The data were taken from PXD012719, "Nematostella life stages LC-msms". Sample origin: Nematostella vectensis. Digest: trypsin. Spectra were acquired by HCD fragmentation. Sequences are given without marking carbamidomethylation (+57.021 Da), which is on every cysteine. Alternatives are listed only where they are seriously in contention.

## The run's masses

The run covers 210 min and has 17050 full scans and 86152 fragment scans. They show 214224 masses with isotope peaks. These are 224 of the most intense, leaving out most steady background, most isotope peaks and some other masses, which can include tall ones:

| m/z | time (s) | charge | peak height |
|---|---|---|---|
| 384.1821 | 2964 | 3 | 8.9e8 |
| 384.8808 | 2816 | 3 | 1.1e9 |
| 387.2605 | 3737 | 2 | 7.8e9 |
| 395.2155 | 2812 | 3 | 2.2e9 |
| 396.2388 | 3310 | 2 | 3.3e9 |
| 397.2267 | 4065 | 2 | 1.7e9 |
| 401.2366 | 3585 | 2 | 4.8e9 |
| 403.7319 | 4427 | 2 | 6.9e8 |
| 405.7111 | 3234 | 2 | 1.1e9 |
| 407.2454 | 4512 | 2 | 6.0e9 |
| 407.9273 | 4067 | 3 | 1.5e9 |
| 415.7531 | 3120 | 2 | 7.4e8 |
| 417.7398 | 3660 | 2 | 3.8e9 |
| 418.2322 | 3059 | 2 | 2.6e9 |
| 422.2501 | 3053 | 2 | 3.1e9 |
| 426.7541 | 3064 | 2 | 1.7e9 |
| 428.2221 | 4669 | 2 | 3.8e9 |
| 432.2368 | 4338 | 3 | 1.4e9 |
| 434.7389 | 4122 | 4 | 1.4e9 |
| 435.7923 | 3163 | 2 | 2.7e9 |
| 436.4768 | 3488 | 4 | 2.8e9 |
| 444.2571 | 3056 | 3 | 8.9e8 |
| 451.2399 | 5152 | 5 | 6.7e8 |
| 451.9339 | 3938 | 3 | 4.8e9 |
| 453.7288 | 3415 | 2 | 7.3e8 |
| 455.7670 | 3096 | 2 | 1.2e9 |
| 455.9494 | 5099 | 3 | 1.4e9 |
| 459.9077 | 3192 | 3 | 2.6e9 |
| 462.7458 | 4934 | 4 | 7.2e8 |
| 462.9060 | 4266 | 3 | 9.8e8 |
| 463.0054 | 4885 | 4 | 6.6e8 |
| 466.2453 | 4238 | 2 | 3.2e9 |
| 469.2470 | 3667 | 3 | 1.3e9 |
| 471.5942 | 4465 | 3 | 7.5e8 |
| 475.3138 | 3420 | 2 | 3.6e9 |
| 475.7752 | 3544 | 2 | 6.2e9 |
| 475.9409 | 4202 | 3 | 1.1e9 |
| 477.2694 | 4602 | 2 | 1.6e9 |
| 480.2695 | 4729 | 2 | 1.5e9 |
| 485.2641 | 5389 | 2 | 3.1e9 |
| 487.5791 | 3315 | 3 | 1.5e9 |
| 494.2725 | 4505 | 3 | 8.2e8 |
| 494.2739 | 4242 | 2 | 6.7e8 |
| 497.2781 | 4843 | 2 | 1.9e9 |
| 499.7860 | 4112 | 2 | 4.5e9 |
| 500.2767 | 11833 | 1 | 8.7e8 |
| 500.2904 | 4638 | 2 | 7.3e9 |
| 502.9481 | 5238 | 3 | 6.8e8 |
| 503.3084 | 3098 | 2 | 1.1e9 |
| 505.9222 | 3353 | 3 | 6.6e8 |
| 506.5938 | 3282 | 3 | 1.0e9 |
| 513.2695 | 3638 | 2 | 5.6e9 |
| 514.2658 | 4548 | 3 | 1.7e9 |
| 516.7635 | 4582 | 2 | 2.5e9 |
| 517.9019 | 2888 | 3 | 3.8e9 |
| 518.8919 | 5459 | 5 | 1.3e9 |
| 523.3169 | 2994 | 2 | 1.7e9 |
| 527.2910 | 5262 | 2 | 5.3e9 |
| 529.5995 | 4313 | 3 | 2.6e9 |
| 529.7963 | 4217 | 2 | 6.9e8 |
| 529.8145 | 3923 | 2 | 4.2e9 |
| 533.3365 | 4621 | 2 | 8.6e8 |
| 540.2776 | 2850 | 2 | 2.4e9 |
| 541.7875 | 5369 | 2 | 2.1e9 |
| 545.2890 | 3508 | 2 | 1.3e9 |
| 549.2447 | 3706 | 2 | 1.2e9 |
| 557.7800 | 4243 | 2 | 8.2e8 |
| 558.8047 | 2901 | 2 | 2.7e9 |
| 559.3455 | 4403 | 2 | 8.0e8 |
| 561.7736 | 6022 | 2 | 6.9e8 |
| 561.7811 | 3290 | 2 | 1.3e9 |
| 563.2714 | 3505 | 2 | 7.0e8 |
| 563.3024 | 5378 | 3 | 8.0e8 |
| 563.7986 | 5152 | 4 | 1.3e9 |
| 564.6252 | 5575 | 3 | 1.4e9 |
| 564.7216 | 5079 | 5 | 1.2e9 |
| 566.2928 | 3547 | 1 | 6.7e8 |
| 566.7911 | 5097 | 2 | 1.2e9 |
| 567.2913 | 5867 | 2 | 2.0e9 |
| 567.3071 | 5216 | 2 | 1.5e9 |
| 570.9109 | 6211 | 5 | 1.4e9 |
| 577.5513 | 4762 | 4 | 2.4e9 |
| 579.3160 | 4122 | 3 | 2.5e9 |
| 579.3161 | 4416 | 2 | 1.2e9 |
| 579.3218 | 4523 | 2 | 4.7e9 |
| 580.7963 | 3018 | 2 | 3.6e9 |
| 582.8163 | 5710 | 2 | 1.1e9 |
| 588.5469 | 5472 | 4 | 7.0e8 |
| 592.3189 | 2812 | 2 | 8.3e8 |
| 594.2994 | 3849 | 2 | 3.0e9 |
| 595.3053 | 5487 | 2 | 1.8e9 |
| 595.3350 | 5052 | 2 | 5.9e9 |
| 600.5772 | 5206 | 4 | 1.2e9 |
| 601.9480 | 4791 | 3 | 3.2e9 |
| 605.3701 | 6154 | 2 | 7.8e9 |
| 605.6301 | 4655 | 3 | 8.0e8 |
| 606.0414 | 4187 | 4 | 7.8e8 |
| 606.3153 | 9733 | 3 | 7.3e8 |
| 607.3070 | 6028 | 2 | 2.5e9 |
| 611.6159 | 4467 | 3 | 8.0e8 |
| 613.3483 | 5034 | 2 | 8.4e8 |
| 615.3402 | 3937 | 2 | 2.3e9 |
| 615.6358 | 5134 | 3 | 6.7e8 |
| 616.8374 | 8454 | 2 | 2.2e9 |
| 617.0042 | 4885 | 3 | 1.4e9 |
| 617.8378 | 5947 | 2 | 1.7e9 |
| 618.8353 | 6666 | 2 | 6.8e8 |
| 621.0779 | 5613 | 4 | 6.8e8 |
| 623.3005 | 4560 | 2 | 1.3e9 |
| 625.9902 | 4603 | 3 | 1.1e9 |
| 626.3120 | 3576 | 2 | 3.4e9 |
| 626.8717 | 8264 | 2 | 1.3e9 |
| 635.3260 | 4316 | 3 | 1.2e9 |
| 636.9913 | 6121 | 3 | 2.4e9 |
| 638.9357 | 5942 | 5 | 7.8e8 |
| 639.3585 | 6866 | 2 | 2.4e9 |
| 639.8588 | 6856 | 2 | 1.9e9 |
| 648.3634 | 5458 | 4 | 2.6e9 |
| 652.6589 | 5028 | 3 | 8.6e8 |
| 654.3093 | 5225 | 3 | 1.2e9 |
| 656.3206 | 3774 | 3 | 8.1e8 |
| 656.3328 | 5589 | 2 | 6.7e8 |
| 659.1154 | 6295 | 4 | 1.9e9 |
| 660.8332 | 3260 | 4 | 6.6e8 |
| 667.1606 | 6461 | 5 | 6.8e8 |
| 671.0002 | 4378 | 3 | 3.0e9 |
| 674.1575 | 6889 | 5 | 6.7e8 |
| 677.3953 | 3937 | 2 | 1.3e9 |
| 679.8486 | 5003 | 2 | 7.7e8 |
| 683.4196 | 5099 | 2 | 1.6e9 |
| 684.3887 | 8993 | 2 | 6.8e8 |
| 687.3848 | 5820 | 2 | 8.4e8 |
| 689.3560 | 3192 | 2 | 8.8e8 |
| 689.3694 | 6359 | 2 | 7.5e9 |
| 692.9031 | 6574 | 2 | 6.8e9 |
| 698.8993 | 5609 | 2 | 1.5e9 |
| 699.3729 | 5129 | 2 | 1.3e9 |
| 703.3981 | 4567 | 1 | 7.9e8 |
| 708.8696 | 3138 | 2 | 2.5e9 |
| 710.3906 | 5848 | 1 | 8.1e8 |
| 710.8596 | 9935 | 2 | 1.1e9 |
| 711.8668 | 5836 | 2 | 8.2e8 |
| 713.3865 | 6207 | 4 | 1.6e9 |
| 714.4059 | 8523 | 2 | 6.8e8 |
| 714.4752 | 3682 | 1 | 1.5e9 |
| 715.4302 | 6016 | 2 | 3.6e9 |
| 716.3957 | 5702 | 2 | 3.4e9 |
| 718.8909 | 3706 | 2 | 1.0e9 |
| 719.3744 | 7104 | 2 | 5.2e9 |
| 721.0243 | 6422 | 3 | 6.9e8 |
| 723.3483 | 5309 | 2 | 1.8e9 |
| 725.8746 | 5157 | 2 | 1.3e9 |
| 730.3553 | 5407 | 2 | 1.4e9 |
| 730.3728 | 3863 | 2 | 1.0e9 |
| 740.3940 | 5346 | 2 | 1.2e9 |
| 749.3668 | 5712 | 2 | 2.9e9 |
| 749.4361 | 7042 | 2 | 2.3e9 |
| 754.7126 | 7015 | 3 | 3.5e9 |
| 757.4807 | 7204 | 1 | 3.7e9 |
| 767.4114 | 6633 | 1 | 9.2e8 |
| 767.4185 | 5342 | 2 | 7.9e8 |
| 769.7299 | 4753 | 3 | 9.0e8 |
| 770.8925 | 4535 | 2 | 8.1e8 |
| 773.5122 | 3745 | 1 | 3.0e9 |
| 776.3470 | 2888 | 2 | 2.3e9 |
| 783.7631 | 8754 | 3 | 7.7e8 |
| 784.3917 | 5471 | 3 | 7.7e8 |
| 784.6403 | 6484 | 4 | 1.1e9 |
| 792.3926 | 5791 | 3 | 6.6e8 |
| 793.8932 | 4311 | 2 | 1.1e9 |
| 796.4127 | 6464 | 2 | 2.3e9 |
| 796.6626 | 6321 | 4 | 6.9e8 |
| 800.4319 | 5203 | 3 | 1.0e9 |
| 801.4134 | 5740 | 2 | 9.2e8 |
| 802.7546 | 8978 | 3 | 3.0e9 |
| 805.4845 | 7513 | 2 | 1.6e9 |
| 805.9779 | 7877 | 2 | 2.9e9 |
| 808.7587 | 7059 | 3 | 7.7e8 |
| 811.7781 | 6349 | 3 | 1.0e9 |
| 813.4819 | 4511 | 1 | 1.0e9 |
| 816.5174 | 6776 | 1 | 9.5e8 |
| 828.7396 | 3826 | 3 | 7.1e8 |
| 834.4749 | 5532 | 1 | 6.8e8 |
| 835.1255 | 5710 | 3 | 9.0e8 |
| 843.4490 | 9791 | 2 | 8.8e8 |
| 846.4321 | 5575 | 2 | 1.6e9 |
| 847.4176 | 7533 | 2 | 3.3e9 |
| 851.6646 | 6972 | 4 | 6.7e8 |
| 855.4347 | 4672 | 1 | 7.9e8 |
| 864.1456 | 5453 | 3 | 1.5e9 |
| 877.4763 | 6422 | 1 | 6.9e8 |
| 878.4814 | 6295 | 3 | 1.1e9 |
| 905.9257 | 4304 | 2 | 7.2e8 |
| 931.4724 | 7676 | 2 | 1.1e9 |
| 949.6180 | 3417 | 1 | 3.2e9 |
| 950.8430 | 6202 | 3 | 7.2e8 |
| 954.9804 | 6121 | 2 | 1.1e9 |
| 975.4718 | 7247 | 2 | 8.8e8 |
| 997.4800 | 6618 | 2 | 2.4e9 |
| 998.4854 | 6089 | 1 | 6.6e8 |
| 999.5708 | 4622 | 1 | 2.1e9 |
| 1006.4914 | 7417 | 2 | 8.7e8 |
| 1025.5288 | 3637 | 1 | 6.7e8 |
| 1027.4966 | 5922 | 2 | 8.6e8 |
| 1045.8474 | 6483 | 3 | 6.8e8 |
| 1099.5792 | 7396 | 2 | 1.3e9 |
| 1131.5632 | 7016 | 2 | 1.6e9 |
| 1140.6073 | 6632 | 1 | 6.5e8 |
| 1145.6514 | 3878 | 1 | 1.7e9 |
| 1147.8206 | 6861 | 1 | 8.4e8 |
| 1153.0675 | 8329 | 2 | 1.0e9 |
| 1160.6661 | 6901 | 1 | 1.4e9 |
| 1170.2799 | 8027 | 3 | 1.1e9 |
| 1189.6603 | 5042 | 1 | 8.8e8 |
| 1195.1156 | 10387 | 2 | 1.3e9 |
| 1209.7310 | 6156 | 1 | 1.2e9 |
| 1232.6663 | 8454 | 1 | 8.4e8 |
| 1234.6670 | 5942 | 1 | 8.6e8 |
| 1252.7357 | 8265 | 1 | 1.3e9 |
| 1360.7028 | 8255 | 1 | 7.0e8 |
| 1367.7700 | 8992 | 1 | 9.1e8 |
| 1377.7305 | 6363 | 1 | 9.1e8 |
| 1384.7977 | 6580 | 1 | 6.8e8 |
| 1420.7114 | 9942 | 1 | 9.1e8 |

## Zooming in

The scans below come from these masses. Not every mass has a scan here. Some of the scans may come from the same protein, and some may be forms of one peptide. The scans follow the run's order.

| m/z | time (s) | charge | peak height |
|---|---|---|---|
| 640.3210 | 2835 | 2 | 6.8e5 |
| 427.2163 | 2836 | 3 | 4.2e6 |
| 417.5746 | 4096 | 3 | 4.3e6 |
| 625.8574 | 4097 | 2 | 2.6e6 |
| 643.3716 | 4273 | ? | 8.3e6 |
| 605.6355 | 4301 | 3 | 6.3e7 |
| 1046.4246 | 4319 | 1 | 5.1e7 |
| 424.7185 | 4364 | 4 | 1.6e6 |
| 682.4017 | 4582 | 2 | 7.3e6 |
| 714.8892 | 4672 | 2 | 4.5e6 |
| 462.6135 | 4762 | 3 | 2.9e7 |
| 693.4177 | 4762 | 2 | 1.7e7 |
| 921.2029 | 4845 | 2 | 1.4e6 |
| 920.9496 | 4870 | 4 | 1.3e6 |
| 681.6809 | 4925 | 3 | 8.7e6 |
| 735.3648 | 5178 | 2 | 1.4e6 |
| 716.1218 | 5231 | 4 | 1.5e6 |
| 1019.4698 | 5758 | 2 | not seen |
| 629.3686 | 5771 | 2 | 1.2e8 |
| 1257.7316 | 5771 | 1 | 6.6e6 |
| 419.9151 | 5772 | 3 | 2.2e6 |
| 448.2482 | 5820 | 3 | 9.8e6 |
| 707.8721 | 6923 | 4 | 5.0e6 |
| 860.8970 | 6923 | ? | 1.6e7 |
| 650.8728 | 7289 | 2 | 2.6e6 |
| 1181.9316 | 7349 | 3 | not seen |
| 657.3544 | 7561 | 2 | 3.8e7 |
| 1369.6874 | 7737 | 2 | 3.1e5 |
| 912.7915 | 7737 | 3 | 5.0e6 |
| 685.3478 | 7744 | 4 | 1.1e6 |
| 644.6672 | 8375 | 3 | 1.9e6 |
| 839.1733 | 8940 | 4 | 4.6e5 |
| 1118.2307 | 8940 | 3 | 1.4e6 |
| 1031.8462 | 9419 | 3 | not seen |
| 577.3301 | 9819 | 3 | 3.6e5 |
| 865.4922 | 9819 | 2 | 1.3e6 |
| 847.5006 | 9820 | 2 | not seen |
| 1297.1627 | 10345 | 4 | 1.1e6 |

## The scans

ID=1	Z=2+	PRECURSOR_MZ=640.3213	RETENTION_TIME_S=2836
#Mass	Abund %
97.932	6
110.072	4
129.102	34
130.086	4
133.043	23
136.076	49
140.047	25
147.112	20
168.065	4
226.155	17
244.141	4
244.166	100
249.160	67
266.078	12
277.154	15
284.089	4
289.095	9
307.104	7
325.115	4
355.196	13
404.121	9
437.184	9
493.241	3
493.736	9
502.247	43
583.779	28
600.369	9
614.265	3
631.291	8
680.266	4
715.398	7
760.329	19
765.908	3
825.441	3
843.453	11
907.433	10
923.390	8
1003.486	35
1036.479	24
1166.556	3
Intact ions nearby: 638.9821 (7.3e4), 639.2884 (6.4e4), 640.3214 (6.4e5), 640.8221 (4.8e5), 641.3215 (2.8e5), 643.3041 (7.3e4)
Candidates:
* LYCQDKVEPK (0.99)
What each peak is:
* 244.166 = y2
* 249.160 = a2
* 136.076 = immonium Y
* 502.247 = y8^2
* 1003.486 = y8
* 129.102 = y1-H2O
* 583.779 = y9^2
* 1036.479 = b8
* 133.043 = immonium C(cam)
* 147.112 = y1
* 226.155 = y2-H2O
* 277.154 = b2
* 355.196 = y3-H2O
* 843.453 = y7
* 907.433 = b7
* 404.121 = int(CQD)
* 493.736 = y8-NH3^2
* 437.184 = b3
* 600.369 = y5
* 289.095 = int(CQ)
* 715.398 = y6
* 680.266 = b5
* 130.086 = y1-NH3
* 1166.556 = y9
* 825.441 = y7-H2O
* 493.241 = y8-H2O^2

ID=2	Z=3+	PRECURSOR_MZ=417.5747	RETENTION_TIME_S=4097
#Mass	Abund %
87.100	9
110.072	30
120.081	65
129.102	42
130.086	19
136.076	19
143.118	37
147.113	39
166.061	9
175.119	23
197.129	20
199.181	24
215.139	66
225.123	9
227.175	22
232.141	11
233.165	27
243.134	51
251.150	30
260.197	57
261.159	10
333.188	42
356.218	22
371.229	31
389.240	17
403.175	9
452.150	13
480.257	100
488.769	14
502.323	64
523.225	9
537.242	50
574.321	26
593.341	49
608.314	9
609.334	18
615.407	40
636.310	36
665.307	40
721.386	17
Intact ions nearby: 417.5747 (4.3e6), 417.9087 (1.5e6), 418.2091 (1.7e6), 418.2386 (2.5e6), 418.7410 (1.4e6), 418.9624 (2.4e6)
Candidates:
* IHNDGVILELK (0.99)
What each peak is:
* 502.323 = y4
* 260.197 = y2
* 537.242 = b5
* 129.102 = y1-H2O
* 615.407 = y5
* 147.113 = y1
* 636.310 = b6
* 371.229 = y3-H2O
* 251.150 = b2
* 110.072 = immonium H
* 356.218 = int(ILE)
* 130.086 = y1-NH3
* 389.240 = y3
* 608.314 = a6

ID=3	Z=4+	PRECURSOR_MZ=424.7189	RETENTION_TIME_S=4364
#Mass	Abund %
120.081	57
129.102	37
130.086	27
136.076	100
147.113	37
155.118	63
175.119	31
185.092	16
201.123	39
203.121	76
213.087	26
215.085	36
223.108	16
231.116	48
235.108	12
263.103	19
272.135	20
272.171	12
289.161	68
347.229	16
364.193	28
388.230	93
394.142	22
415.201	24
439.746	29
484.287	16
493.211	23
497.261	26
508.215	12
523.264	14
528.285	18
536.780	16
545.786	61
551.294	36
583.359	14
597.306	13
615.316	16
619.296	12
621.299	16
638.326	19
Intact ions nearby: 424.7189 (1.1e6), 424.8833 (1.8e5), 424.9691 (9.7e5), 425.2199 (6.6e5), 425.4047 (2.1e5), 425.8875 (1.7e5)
Candidates:
* VMFDIPDTGHVHSIK (0.99)
What each peak is:
* 203.121 = a2
* 545.786 = y10^2
* 120.081 = immonium F
* 231.116 = b2
* 129.102 = y1-H2O
* 147.113 = y1
* 439.746 = y8^2
* 364.193 = y10^3
* 130.086 = y1-NH3
* 497.261 = y9^2
* 493.211 = b4
* 394.142 = int(MFD)
* 484.287 = y4
* 536.780 = y10-H2O^2
* 347.229 = y3
* 583.359 = y5
* 508.215 = int(PDTGH)

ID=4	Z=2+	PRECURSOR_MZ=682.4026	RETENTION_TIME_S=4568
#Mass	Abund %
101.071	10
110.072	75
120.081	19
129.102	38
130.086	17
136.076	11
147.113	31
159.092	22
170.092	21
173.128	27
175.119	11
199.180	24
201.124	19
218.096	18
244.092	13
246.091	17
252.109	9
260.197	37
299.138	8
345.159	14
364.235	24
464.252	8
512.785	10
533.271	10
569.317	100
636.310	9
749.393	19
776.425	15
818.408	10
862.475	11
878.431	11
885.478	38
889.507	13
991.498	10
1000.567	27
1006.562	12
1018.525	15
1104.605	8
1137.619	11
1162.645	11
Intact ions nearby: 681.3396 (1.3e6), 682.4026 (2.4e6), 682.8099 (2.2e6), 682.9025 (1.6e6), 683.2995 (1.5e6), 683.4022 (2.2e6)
Against scan 2, the neutral mass is about 113.09 Da heavier. The peaks in common include that scan's y1 and y2. Shifted by that mass: scan 2's b2 to 364.235 (b3 here), b6 to 749.393 (b7 here).
Candidates:
* LIHNDGVILELK (0.99)
What each peak is:
* 569.317 = y10^2
* 110.072 = immonium H
* 129.102 = y1-H2O
* 260.197 = y2
* 147.113 = y1
* 1000.567 = y9
* 199.180 = a2
* 364.235 = b3
* 749.393 = b7
* 130.086 = y1-NH3
* 862.475 = b8
* 1137.619 = y10
* 252.109 = int(HN)
* 1104.605 = b10

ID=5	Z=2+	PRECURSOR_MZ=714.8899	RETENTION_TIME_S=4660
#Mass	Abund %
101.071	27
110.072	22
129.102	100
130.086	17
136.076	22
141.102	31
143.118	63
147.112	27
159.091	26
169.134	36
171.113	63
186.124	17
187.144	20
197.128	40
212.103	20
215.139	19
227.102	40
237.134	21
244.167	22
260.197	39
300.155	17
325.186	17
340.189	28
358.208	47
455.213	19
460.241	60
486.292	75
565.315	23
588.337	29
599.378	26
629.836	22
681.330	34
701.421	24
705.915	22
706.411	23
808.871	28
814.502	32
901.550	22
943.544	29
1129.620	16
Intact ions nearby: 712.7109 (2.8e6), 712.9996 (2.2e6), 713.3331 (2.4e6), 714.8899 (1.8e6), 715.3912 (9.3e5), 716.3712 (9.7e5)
Candidates:
* AVEWELIKPTDK (0.99)
What each peak is:
* 129.102 = y1-H2O
* 171.113 = b2
* 143.118 = a2
* 460.241 = y4
* 814.502 = y7
* 943.544 = y8
* 588.337 = y5
* 147.112 = y1
* 159.091 = immonium W
* 701.421 = y6
* 565.315 = y9^2
* 629.836 = y10^2
* 300.155 = b3
* 130.086 = y1-NH3
* 1129.620 = y9

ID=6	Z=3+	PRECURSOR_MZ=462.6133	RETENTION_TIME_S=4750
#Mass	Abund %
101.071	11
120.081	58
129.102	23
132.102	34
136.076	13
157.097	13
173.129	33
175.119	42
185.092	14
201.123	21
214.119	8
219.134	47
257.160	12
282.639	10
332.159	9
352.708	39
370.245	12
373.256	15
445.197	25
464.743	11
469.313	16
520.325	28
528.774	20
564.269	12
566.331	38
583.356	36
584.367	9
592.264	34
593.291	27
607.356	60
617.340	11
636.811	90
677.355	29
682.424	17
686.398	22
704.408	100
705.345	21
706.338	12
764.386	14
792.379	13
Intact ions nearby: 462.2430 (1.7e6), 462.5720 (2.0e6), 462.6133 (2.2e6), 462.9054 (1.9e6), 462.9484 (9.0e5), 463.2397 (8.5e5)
Candidates:
* KQLVNVPSFVVR (0.99)
What each peak is:
* 704.408 = y6
* 607.356 = y5
* 120.081 = b2-H2O^2
* 175.119 = y1
* 352.708 = y6^2
* 566.331 = b5-NH3
* 583.356 = b5
* 520.325 = y4
* 686.398 = y6-H2O
* 682.424 = b6
* 469.313 = b4
* 373.256 = y3
* 185.092 = int(PS)
* 157.097 = int(PS-CO)
* 370.245 = b3
* 257.160 = b2
* 101.071 = immonium Q
* 332.159 = int(PSF)
* 214.119 = int(VN)

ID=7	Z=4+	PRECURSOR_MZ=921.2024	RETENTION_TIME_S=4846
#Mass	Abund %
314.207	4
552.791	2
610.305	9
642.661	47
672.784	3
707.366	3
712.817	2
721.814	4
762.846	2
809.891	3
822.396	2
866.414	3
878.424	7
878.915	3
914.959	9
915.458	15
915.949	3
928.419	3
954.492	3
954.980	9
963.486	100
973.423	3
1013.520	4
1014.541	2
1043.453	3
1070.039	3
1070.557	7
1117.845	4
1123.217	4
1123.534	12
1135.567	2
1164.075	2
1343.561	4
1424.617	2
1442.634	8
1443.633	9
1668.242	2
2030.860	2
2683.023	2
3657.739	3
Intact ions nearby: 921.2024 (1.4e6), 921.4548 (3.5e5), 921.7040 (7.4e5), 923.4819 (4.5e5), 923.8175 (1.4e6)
Candidates:
* TIVPEEKESVEDGENVPPLNLGDDRPATSGTATSR as its M+1 isotope (0.60)
* anything else (0.40)
What each peak is:
* 963.486 = y19^2
* 642.661 = y19^3
* 915.458 = y18^2 iso1
* 610.305 = y12^2
* 954.980 = y19-NH3^2
* 914.959 = y18^2
* 878.424 = b16^2
* 1013.520 = b9
* 314.207 = b3
* 1070.039 = y21^2
* 809.891 = y16^2
* 552.791 = y11^2

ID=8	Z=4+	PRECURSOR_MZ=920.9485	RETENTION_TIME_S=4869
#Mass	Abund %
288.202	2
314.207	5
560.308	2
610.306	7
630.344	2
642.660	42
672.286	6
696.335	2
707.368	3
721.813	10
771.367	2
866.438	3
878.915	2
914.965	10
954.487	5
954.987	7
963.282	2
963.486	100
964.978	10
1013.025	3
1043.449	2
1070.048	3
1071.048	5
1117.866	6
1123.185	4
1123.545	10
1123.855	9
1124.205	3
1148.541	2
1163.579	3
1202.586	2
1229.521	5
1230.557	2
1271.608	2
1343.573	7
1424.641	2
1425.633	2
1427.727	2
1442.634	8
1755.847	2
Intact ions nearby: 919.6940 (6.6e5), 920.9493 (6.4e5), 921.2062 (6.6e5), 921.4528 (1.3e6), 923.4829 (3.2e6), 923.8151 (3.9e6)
Candidates:
* TIVPEEKESVEDGENVPPLNLGDDRPATSGTATSR (0.60)
* anything else (0.40)
What each peak is:
* 963.486 = y19^2
* 642.660 = y19^3
* 914.965 = y18^2
* 954.987 = y19-NH3^2
* 610.306 = y12^2
* 954.487 = y19-H2O^2
* 314.207 = b3
* 1123.185 = y32^3
* 1070.048 = y21^2
* 1013.025 = y20^2
* 866.438 = y17^2
* 1755.847 = b16
* 1202.586 = y12-NH3
* 696.335 = y14^2

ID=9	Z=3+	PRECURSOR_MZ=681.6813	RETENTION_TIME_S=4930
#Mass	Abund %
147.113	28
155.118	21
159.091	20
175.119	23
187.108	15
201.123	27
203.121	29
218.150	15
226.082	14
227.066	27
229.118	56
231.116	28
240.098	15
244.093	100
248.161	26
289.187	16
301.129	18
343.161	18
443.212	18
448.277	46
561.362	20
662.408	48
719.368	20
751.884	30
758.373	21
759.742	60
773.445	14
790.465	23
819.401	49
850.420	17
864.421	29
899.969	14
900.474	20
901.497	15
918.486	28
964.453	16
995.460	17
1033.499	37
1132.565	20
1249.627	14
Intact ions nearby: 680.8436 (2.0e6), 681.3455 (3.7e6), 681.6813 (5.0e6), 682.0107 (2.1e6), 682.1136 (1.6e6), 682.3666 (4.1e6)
Candidates:
* DQVAIHEAMEQQTISLTK as its M+1 isotope (0.99)
What each peak is:
* 244.093 = b2
* 662.408 = y6
* 448.277 = y4
* 864.421 = b8
* 147.113 = y1
* 201.123 = int(IS)
* 227.066 = b2-NH3
* 248.161 = y2
* 790.465 = y7
* 758.373 = y13^2
* 900.474 = y16^2 iso1
* 561.362 = y5
* 343.161 = b3
* 995.460 = b9
* 901.497 = y8-NH3
* 773.445 = y7-NH3
* 899.969 = y16^2
* 226.082 = b2-H2O

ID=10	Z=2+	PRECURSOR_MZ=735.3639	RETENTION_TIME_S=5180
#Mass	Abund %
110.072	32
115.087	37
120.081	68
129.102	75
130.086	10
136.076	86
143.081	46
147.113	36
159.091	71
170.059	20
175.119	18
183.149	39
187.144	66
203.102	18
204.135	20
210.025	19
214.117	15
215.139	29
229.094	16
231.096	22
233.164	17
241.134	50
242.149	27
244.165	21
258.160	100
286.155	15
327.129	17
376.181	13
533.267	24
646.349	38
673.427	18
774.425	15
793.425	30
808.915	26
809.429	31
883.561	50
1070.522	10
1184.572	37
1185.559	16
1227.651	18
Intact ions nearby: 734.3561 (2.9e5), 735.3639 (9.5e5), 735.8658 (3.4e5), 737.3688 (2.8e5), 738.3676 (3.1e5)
Candidates:
* WVNNYFLNSQGK (0.99)
What each peak is:
* 258.160 = a2
* 136.076 = immonium Y
* 129.102 = y1-H2O
* 159.091 = immonium W
* 120.081 = immonium F
* 646.349 = y6
* 1184.572 = y10
* 147.113 = y1
* 793.425 = y7
* 533.267 = y5
* 204.135 = y2
* 229.094 = int(NN)
* 214.117 = int(VN)
* 286.155 = b2
* 130.086 = y1-NH3
* 1070.522 = y9

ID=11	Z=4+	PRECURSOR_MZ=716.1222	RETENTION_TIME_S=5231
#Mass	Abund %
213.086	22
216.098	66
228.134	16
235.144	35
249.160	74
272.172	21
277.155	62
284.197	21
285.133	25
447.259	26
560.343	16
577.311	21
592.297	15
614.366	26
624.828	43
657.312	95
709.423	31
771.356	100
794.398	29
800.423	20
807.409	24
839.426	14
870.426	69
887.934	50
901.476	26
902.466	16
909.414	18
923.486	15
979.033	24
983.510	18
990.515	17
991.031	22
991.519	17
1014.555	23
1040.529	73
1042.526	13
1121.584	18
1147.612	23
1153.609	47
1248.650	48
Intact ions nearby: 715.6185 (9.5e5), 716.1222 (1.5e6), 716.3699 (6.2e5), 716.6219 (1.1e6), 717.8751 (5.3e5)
Candidates:
* SQETTADVAPIKGEALPDLEYAKDVAK as its M+2 isotope (0.90)
What each peak is:
* 216.098 = b2
* 1248.650 = y11
* 624.828 = y11^2
* 979.033 = y18^2
* 1014.555 = y19^2
* 560.343 = y5
* 923.486 = y8

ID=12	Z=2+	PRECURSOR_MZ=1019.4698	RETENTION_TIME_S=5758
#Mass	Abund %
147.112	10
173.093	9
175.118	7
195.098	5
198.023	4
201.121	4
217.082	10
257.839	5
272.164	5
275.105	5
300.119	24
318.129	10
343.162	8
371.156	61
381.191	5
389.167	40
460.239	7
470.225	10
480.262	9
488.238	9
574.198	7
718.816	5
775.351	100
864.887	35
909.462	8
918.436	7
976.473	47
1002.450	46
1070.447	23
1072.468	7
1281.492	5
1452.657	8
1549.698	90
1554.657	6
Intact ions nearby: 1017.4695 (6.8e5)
Candidates:
* SETAVPPWVGYNEEEAMK as its M+1 isotope (0.90)
What each peak is:
* 775.351 = y13^2
* 1549.698 = y13
* 371.156 = b4-H2O
* 389.167 = b4
* 300.119 = b3-H2O
* 1070.447 = y9
* 147.112 = y1
* 470.225 = b5-H2O
* 217.082 = b2
* 318.129 = b3
* 173.093 = int(TA)
* 480.262 = int(VPPW)
* 488.238 = b5
* 1452.657 = y12
* 460.239 = a5
* 381.191 = int(PPW)

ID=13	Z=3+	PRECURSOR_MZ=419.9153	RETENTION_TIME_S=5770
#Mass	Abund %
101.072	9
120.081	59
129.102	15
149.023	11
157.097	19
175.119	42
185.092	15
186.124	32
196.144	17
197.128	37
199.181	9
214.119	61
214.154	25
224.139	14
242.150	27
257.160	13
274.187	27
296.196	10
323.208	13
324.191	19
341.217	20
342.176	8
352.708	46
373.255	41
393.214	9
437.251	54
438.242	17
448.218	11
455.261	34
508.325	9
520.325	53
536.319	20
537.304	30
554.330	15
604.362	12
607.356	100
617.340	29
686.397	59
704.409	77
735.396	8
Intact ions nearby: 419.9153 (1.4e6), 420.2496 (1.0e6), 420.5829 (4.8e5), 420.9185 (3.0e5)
Relative to scan 6, the neutral mass is about 128.09 Da lighter. Recurring here: scan 6's y1, y3, y4, y5, y6 and y6^2. Shifted by that mass: that scan's b3 to 242.150 (b2 here), b4 to 341.217 (b3 here), b5 to 455.261 (b4 here), b6 to 554.330 (b5 here).
Candidates:
* QLVNVPSFVVR (0.99)
What each peak is:
* 607.356 = y5
* 704.409 = y6
* 214.119 = int(VN)
* 120.081 = immonium F
* 686.397 = y6-H2O
* 437.251 = b4-H2O
* 520.325 = y4
* 352.708 = y6^2
* 175.119 = y1
* 373.255 = y3
* 197.128 = int(VP)
* 455.261 = b4
* 186.124 = int(VN-CO)
* 537.304 = b5-NH3
* 274.187 = y2
* 242.150 = b2
* 214.154 = a2
* 536.319 = b5-H2O
* 341.217 = b3
* 324.191 = b3-NH3
* 157.097 = int(PS-CO)
* 185.092 = int(PS)
* 554.330 = b5
* 224.139 = b2-H2O
* 323.208 = b3-H2O
* 257.160 = y2-NH3
* 101.072 = a1

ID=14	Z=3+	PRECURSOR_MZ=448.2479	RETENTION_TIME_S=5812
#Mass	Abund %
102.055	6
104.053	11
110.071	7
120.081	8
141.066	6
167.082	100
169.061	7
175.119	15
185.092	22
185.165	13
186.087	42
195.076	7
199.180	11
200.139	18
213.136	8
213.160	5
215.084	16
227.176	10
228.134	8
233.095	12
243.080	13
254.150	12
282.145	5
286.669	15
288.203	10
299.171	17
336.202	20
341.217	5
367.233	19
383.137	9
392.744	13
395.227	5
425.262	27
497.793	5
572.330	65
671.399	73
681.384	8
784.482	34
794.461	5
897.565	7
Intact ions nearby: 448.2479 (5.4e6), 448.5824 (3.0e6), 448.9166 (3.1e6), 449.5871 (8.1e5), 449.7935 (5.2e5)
Candidates:
* EMANLLVFHIR (0.99)
What each peak is:
* 671.399 = y5
* 572.330 = y4
* 186.087 = int(AN)
* 784.482 = y6
* 425.262 = y3
* 336.202 = y5^2
* 200.139 = int(NL-CO)
* 299.171 = int(ANL)
* 175.119 = y1
* 286.669 = y4^2
* 243.080 = b2-H2O
* 392.744 = y6^2
* 185.165 = int(LV-CO)
* 233.095 = a2
* 199.180 = int(LL-CO)
* 104.053 = immonium M
* 288.203 = y2
* 227.176 = int(LL)
* 120.081 = immonium F
* 228.134 = int(NL)
* 213.136 = y3^2
* 897.565 = y7
* 110.071 = immonium H
* 102.055 = a1
* 497.793 = y8-NH3^2
* 213.160 = int(LV)
* 341.217 = int(NLL)

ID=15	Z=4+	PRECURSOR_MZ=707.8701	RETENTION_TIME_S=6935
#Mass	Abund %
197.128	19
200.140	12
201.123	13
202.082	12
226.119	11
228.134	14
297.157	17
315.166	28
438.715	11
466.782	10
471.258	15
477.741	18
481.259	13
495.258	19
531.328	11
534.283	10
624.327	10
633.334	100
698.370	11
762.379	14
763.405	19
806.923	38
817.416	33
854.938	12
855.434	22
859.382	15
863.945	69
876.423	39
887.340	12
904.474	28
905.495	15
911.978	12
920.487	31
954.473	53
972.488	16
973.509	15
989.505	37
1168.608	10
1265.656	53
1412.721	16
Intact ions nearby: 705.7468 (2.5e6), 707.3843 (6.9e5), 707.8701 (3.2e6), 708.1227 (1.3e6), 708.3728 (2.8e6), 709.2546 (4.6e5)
Candidates:
* DKNLYQNIINSIFPTIHGNDEVKR (0.99)
What each peak is:
* 633.334 = y11^2
* 863.945 = y15^2
* 954.473 = y8
* 1265.656 = y11
* 876.423 = b7
* 806.923 = y14^2
* 989.505 = b8
* 817.416 = y7
* 920.487 = y16^2
* 315.166 = y5-NH3^2
* 855.434 = y15-NH3^2
* 763.405 = y13^2
* 495.258 = b8^2
* 477.741 = y8^2
* 972.488 = b8-NH3
* 1412.721 = y12
* 471.258 = b4
* 859.382 = b7-NH3
* 228.134 = int(NL)
* 762.379 = b6
* 201.123 = int(SI)
* 200.140 = int(NL-CO)
* 202.082 = int(NS)
* 854.938 = y15-H2O^2
* 911.978 = y16-NH3^2
* 531.328 = y4
* 438.715 = b7^2
* 226.119 = b2-H2O
* 534.283 = y9^2
* 624.327 = y11-H2O^2
* 1168.608 = y10

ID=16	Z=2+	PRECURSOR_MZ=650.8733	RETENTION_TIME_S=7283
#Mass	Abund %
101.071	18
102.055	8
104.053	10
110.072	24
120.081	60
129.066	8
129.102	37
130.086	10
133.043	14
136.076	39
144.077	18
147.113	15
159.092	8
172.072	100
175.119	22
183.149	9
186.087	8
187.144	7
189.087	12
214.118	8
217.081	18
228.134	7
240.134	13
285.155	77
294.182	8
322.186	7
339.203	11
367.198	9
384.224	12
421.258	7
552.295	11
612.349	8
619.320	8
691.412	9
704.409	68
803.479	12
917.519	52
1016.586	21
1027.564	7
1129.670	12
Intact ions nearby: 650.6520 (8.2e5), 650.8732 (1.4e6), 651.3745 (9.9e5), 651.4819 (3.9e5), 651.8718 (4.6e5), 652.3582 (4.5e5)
Relative to scan 13, this peptide measures about 43.01 Da heavier. The peaks in common include scan 13's y1 and y6. Shifted by that mass: scan 13's b2 to 285.155, b3 to 384.224.
Candidates:
* (carb)-QLVNVPSFVVR (0.90)
What each peak is:
* 172.072 = b1
* 285.155 = b2
* 704.409 = y6
* 120.081 = immonium F
* 917.519 = y8
* 175.119 = y1
* 1016.586 = y9
* 144.077 = a1
* 101.071 = immonium Q
* 1129.670 = y10
* 384.224 = b3
* 803.479 = y7
* 367.198 = b3-NH3
* 214.118 = int(VN)
* 1027.564 = b9

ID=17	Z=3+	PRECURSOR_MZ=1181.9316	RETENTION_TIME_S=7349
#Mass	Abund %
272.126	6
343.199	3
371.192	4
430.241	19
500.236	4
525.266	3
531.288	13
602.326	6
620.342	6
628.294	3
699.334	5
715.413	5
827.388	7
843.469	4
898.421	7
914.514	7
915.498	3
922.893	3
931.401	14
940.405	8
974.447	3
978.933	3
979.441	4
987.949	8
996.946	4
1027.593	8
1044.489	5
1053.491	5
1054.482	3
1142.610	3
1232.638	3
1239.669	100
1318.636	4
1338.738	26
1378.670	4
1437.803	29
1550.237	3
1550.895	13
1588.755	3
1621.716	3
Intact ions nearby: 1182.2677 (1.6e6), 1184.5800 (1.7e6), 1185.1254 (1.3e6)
Candidates:
* AEAVEQAQAGDKCDFTGTLIVVPDIAQLATPGTR as its M+1 isotope (0.99)
What each peak is:
* 1239.669 = y12
* 1437.803 = y14
* 1338.738 = y13
* 430.241 = y4
* 931.401 = b18-H2O^2
* 531.288 = y5
* 1550.895 = y15
* 1027.593 = y10
* 987.949 = b19-H2O^2
* 940.405 = b18^2
* 827.388 = b8
* 914.514 = y9
* 898.421 = b9
* 602.326 = y6
* 620.342 = y12^2
* 272.126 = b3
* 1053.491 = b20^2
* 1044.489 = b20-H2O^2
* 715.413 = y7
* 699.334 = b7
* 500.236 = b5
* 371.192 = b4
* 843.469 = y8
* 996.946 = b19^2
* 628.294 = b6
* 343.199 = a4
* 1142.610 = y11
* 525.266 = int(PDIAQ)

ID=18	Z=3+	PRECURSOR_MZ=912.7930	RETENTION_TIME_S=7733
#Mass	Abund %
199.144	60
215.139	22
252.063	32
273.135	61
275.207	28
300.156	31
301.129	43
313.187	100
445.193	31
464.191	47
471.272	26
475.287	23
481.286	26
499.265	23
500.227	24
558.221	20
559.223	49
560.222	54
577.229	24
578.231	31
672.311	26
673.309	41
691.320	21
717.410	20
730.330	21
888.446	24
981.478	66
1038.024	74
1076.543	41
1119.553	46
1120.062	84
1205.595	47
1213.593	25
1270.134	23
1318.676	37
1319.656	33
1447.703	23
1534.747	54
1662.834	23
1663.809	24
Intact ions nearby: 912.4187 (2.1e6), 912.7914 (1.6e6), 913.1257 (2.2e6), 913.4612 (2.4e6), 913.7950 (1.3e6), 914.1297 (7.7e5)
Candidates:
* VVNWYLGEIQSEIETEEELAEKK (0.99)
What each peak is:
* 313.187 = b3
* 1120.062 = y19^2 iso1
* 1038.024 = y18^2
* 981.478 = y17^2
* 273.135 = int(NW-CO)
* 199.144 = b2
* 1534.747 = y13
* 1205.595 = y10
* 464.191 = int(NWY)
* 1119.553 = y19^2
* 301.129 = int(NW)
* 1076.543 = y9
* 1318.676 = y11
* 300.156 = int(LGE)
* 275.207 = y2
* 471.272 = a4
* 888.446 = y15^2
* 475.287 = y4
* 1447.703 = y12
* 499.265 = b4
* 717.410 = y6

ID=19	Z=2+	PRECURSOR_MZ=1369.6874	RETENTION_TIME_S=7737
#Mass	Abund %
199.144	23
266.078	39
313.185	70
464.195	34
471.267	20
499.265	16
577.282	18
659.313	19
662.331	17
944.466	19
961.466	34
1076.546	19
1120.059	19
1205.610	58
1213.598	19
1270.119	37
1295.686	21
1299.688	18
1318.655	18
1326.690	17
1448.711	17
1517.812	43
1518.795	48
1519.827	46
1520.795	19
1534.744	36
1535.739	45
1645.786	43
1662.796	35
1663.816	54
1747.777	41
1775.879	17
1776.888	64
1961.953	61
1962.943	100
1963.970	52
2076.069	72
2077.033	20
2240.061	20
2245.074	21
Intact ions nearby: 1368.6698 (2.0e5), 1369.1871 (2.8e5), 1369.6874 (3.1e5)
Candidates:
* VVNWYLGEIQSEIETEEELAEKK as its M+2 isotope (0.99)
What each peak is:
* 1962.943 = y17 iso1
* 313.185 = b3
* 1776.888 = y15 iso1
* 1961.953 = y17
* 1205.610 = y10
* 1535.739 = y13 iso1
* 1645.786 = y14-NH3
* 1534.744 = y13
* 1662.796 = y14
* 464.195 = int(NWY)
* 961.466 = b8
* 199.144 = b2
* 2245.074 = b19-NH3
* 471.267 = a4
* 944.466 = b8-NH3
* 1076.546 = y9
* 1318.655 = y11
* 662.331 = b5
* 1775.879 = y15
* 499.265 = b4

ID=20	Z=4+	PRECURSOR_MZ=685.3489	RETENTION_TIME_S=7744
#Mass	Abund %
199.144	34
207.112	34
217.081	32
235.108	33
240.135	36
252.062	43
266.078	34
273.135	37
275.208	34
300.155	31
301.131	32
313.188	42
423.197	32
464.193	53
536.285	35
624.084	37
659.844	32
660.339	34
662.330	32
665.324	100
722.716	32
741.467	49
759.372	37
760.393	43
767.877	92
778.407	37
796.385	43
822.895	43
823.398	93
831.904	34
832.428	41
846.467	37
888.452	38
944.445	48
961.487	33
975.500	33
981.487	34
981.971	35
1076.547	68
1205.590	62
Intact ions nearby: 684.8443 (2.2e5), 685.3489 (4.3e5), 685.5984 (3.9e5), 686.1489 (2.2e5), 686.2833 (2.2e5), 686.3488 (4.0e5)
Candidates:
* VVNWYLGEIQSEIETEEELAEKK as its M+2 isotope (0.99)
What each peak is:
* 823.398 = y14-NH3^2
* 767.877 = y13^2
* 1076.547 = y9
* 1205.590 = y10
* 464.193 = int(NWY)
* 944.445 = b8-NH3
* 822.895 = y14-H2O^2
* 313.188 = b3
* 832.428 = b7
* 888.452 = y15^2
* 759.372 = y13-NH3^2
* 273.135 = int(NW-CO)
* 981.487 = y17^2
* 831.904 = y14^2
* 275.208 = y2
* 199.144 = b2
* 961.487 = b8
* 975.500 = y8
* 659.844 = y11^2
* 301.131 = int(NW)
* 217.081 = int(SE)
* 662.330 = b5
* 300.155 = int(LGE)

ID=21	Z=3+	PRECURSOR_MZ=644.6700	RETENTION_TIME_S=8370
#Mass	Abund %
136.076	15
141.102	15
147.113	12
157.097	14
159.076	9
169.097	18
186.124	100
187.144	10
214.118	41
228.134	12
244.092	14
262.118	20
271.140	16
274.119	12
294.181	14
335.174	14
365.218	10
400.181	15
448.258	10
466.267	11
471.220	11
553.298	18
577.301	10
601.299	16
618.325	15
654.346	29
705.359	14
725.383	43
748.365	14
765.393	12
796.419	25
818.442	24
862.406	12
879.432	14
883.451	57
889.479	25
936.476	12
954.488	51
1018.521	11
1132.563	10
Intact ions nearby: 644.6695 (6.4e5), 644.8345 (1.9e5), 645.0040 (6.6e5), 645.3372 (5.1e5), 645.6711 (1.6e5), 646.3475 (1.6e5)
Candidates:
* NVGSFLFNVASAATSTAFK (0.99)
What each peak is:
* 186.124 = a2
* 883.451 = y9
* 954.488 = y10
* 725.383 = y7
* 214.118 = b2
* 654.346 = y6
* 796.419 = y8
* 262.118 = int(FN)
* 553.298 = y5
* 271.140 = b3
* 601.299 = b6-NH3
* 618.325 = b6
* 748.365 = b7-NH3
* 879.432 = b8
* 294.181 = y2
* 157.097 = int(VG)
* 147.113 = y1
* 862.406 = b8-NH3
* 765.393 = b7
* 936.476 = y10-H2O
* 466.267 = y4
* 448.258 = y4-H2O
* 365.218 = y3
* 159.076 = int(AS)

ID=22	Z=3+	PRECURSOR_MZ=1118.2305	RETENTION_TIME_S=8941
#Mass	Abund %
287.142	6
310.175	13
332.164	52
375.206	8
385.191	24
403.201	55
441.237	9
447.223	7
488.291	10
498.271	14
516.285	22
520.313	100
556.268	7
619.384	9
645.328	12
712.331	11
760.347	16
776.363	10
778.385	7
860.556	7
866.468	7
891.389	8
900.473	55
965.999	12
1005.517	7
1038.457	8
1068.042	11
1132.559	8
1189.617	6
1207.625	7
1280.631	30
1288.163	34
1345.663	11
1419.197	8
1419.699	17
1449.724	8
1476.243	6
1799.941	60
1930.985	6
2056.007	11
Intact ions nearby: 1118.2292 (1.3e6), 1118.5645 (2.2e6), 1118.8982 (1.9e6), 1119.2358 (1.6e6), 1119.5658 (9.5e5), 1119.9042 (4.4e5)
Candidates:
* SMLALFDPTLEGFMPGPVSEEEDKLVPLYK (0.99)
What each peak is:
* 520.313 = y4
* 1799.941 = y16
* 403.201 = b4
* 900.473 = y16^2
* 332.164 = b3
* 1288.163 = y23^2
* 385.191 = b4-H2O
* 516.285 = b5
* 1419.699 = y25^2 iso1
* 498.271 = b5-H2O
* 310.175 = y2
* 965.999 = y17^2
* 645.328 = int(PTLEGF)
* 1068.042 = y19^2
* 1345.663 = y24^2
* 488.291 = y8^2
* 441.237 = int(PTLE)
* 619.384 = y5
* 1132.559 = y20^2
* 1419.197 = y25^2
* 375.206 = a4
* 778.385 = b7
* 447.223 = int(ALFD)
* 860.556 = y7
* 1930.985 = y17

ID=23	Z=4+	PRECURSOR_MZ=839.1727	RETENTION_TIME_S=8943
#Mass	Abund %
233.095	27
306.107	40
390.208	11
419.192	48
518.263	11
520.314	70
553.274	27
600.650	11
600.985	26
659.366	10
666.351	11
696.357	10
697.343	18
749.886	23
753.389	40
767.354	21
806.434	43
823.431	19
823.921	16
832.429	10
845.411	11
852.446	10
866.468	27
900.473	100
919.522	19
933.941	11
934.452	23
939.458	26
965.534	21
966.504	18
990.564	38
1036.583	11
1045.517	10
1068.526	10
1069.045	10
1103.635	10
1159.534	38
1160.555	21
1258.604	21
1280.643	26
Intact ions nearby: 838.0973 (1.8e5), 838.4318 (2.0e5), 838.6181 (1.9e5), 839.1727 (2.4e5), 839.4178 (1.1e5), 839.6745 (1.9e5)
Candidates:
* SMLALFDPTLEGFMPGPVSEEEDKLVPLYK as its M+1 isotope (0.60)
* anything else (0.40)
What each peak is:
* 900.473 = y16^2
* 520.314 = y4
* 600.985 = y16^3 iso1
* 823.431 = y14^2
* 600.650 = y16^3

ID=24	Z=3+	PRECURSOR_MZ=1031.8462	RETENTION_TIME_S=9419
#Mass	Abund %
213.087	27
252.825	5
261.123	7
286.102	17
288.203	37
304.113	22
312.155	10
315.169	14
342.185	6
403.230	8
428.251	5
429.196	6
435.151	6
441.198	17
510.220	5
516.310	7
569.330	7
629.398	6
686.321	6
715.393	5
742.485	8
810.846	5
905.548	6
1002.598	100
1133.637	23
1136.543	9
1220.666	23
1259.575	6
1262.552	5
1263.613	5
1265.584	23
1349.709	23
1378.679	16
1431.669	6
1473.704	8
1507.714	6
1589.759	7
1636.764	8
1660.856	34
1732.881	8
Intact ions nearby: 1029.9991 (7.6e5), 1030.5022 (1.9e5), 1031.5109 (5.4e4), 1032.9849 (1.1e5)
Candidates:
* SSEMPTETPLSTVAPDVESMPYLLLDLR as its M+2 isotope (0.90)
What each peak is:
* 1002.598 = y8
* 288.203 = y2
* 1660.856 = y14
* 213.087 = int(PD)
* 1220.666 = y10
* 1349.709 = y11
* 1133.637 = y9
* 304.113 = b3
* 286.102 = b3-H2O
* 441.198 = int(PDVE)
* 312.155 = int(PDV)
* 742.485 = y6
* 403.230 = y3
* 261.123 = int(PY)
* 516.310 = y4
* 569.330 = int(PLSTVA)
* 1431.669 = b14
* 905.548 = y7
* 429.196 = int(PTET)
* 629.398 = y5
* 435.151 = b4

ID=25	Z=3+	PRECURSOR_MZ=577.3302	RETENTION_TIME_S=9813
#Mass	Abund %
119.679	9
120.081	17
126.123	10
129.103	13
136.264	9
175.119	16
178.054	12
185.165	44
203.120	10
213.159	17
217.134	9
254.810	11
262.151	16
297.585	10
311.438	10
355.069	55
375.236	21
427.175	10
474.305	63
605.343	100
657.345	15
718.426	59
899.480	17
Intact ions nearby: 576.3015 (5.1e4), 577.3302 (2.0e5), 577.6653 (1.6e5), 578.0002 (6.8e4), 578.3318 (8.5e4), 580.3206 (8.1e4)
Candidates:
* LVESEVLEILMVLSR (0.99)
What each peak is:
* 605.343 = y5
* 474.305 = y4
* 718.426 = y6
* 185.165 = a2
* 375.236 = y3
* 899.480 = b8
* 213.159 = b2
* 262.151 = y2
* 175.119 = y1
* 657.345 = b6

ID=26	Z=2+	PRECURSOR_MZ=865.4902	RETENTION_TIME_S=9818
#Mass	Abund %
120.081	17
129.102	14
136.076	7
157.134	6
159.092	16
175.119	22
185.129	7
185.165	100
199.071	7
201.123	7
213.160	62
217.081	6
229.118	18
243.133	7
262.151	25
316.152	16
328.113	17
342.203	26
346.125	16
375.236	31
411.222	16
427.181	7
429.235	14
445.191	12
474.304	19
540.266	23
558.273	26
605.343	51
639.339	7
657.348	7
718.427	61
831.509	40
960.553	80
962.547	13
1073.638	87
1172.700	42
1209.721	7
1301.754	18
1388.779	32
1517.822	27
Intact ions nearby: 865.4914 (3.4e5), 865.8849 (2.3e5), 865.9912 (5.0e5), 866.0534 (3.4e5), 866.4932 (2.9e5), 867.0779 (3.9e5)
Same neutral mass as scan 25, in a different charge state and at about the same time. Recurring here: that scan's b2, b6, y1, y2, y3, y4, y5 and y6.
Candidates:
* LVESEVLEILMVLSR (0.99)
What each peak is:
* 185.165 = a2
* 1073.638 = y9
* 960.553 = y8
* 213.160 = b2
* 718.427 = y6
* 605.343 = y5
* 1172.700 = y10
* 831.509 = y7
* 1388.779 = y12
* 375.236 = y3
* 1517.822 = y13
* 342.203 = b3
* 558.273 = b5
* 262.151 = y2
* 540.266 = b5-H2O
* 175.119 = y1
* 474.304 = y4
* 1301.754 = y11
* 229.118 = int(VE)
* 328.113 = int(ESE-H2O)
* 346.125 = int(ESE)
* 411.222 = b4-H2O
* 316.152 = int(VES)
* 429.235 = b4
* 445.191 = int(VESE)
* 243.133 = int(LE)
* 199.071 = int(ES-H2O)
* 201.123 = int(LS)
* 639.339 = b6-H2O
* 657.348 = b6
* 217.081 = int(ES)

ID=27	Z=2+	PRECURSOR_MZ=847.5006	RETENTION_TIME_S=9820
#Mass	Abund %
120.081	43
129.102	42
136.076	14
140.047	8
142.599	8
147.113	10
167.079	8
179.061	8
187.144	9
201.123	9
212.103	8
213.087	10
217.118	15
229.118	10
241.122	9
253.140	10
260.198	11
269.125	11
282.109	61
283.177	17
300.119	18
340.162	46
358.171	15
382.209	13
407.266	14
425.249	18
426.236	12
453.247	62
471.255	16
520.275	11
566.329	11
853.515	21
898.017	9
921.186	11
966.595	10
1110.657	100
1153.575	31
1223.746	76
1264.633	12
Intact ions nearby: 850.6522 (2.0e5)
Candidates:
* AAGGTIIGSIFSVIFLK (0.99)
What each peak is:
* 1110.657 = y10
* 1223.746 = y11
* 453.247 = b6-H2O
* 340.162 = b5-H2O
* 120.081 = immonium F
* 129.102 = y1-H2O
* 853.515 = y7
* 471.255 = b6
* 358.171 = b5
* 407.266 = y3
* 260.198 = y2
* 566.329 = b7-H2O
* 147.113 = y1
* 966.595 = y8
* 201.123 = int(SI)

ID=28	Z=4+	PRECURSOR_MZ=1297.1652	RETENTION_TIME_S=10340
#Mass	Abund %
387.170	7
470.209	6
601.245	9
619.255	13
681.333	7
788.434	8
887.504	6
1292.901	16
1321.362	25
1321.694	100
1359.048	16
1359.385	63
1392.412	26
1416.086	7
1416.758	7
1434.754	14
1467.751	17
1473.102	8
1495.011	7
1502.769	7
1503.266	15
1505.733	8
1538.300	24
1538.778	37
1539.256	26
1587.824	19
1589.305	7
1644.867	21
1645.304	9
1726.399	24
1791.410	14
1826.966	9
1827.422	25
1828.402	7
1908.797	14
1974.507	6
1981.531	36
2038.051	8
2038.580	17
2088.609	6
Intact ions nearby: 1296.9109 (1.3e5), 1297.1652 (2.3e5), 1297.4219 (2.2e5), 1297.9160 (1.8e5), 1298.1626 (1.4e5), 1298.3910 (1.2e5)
Candidates: no peptide assigned

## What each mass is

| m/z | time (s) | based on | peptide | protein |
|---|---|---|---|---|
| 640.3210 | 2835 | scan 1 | LYCQDKVEPK | DNA replication licensing factor MCM6 (A7SQR1) |
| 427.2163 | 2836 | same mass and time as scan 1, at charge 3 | LYCQDKVEPK | DNA replication licensing factor MCM6 (A7SQR1) |
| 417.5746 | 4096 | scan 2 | IHNDGVILELK | DNA replication licensing factor MCM6 (A7SQR1) |
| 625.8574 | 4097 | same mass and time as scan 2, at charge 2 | IHNDGVILELK | DNA replication licensing factor MCM6 (A7SQR1) |
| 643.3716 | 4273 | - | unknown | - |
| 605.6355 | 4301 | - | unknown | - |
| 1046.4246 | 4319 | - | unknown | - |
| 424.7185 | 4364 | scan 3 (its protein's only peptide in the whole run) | VMFDIPDTGHVHSIK | Mic1 domain-containing protein (A7RLZ3) (rests on one peptide) |
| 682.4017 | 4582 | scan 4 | LIHNDGVILELK | DNA replication licensing factor MCM6 (A7SQR1) |
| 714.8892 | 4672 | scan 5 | AVEWELIKPTDK | Protein unc-45 homolog B (A7T5P6) |
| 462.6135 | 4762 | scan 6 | KQLVNVPSFVVR | Small ribosomal subunit protein uS4 (A7SS49) |
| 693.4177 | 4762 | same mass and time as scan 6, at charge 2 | KQLVNVPSFVVR | Small ribosomal subunit protein uS4 (A7SS49) |
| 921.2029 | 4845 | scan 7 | TIVPEEKESVEDGENVPPLNLGDDRPATSGTATSR as its M+1 isotope (uncertain) | Rhodanese domain-containing protein (A7SJ76), if the peptide is right |
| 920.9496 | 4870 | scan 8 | TIVPEEKESVEDGENVPPLNLGDDRPATSGTATSR (uncertain) | Rhodanese domain-containing protein (A7SJ76), if the peptide is right |
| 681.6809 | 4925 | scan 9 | DQVAIHEAMEQQTISLTK as its M+1 isotope | DNA replication licensing factor MCM6 (A7SQR1) |
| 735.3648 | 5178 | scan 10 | WVNNYFLNSQGK | Cilia- and flagella-associated protein 61 N-terminal domain-containing protein (A7SG85) |
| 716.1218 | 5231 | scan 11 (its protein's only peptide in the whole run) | SQETTADVAPIKGEALPDLEYAKDVAK as its M+2 isotope | BSD domain-containing protein (A7SBU3) (rests on one peptide) |
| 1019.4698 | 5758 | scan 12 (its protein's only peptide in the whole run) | SETAVPPWVGYNEEEAMK as its M+1 isotope | BSD domain-containing protein (A7SBU3) (rests on one peptide) |
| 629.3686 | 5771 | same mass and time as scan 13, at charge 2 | QLVNVPSFVVR | Small ribosomal subunit protein uS4 (A7SS49) |
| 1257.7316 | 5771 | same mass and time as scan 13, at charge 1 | QLVNVPSFVVR | Small ribosomal subunit protein uS4 (A7SS49) |
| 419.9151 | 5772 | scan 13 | QLVNVPSFVVR | Small ribosomal subunit protein uS4 (A7SS49) |
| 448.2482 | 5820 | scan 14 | EMANLLVFHIR | DNA replication licensing factor MCM6 (A7SQR1) |
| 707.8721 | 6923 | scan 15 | DKNLYQNIINSIFPTIHGNDEVKR | DNA replication licensing factor MCM6 (A7SQR1) |
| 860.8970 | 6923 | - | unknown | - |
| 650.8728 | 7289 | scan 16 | (carb)-QLVNVPSFVVR | Small ribosomal subunit protein uS4 (A7SS49) |
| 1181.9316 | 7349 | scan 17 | AEAVEQAQAGDKCDFTGTLIVVPDIAQLATPGTR as its M+1 isotope | DNA replication licensing factor MCM6 (A7SQR1) |
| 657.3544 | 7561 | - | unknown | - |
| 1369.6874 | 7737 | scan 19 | VVNWYLGEIQSEIETEEELAEKK as its M+2 isotope | DNA replication licensing factor MCM6 (A7SQR1) |
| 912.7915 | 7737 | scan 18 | VVNWYLGEIQSEIETEEELAEKK | DNA replication licensing factor MCM6 (A7SQR1) |
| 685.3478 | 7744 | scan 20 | VVNWYLGEIQSEIETEEELAEKK as its M+2 isotope | DNA replication licensing factor MCM6 (A7SQR1) |
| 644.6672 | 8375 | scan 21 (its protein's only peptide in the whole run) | NVGSFLFNVASAATSTAFK | BSD domain-containing protein (A7SBU3) (rests on one peptide) |
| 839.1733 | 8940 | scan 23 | SMLALFDPTLEGFMPGPVSEEEDKLVPLYK as its M+1 isotope (uncertain) | Cilia- and flagella-associated protein 61 N-terminal domain-containing protein (A7SG85), if the peptide is right |
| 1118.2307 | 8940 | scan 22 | SMLALFDPTLEGFMPGPVSEEEDKLVPLYK | Cilia- and flagella-associated protein 61 N-terminal domain-containing protein (A7SG85) |
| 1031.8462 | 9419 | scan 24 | SSEMPTETPLSTVAPDVESMPYLLLDLR as its M+2 isotope | Rhodanese domain-containing protein (A7SJ76) |
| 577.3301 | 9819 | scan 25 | LVESEVLEILMVLSR | Protein unc-45 homolog B (A7T5P6) |
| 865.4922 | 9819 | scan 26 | LVESEVLEILMVLSR | Protein unc-45 homolog B (A7T5P6) |
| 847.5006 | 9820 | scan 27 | AAGGTIIGSIFSVIFLK | MICOS complex subunit MIC10 (A7SEL8) |
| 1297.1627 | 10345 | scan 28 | unknown | - |

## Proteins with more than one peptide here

- Scans 1, 2, 4, 9, 14, 15, 17, 18, 19 and 20: 8 peptides of DNA replication licensing factor MCM6 (NEMVEDRAFT_v1g192492, A7SQR1). These scans cover residues 224-257, 337-360, 463-480, 628-637, 718-728, 747-769 and 779-790 of its 821 residues.
- Scans 5, 25 and 26: 2 peptides of Protein unc-45 homolog B (NEMVEDRAFT_v1g146974, A7T5P6). These scans cover residues 154-168 and 188-199 of its 199 residues.
- Scans 6, 13 and 16: 2 peptides of Small ribosomal subunit protein uS4 (NEMVEDRAFT_v1g237468, A7SS49). These scans cover residues 136-147 of its 190 residues.
- Scans 10 and 22: 2 peptides of Cilia- and flagella-associated protein 61 N-terminal domain-containing protein (NEMVEDRAFT_v1g245069, A7SG85). These scans cover residues 740-751 and 923-952 of its 1157 residues. Scan 23 may belong here too.
- Scans 11, 12 and 21: 3 peptides of BSD domain-containing protein (NEMVEDRAFT_v1g244186, A7SBU3). These scans cover residues 42-87 and 116-133 of its 364 residues.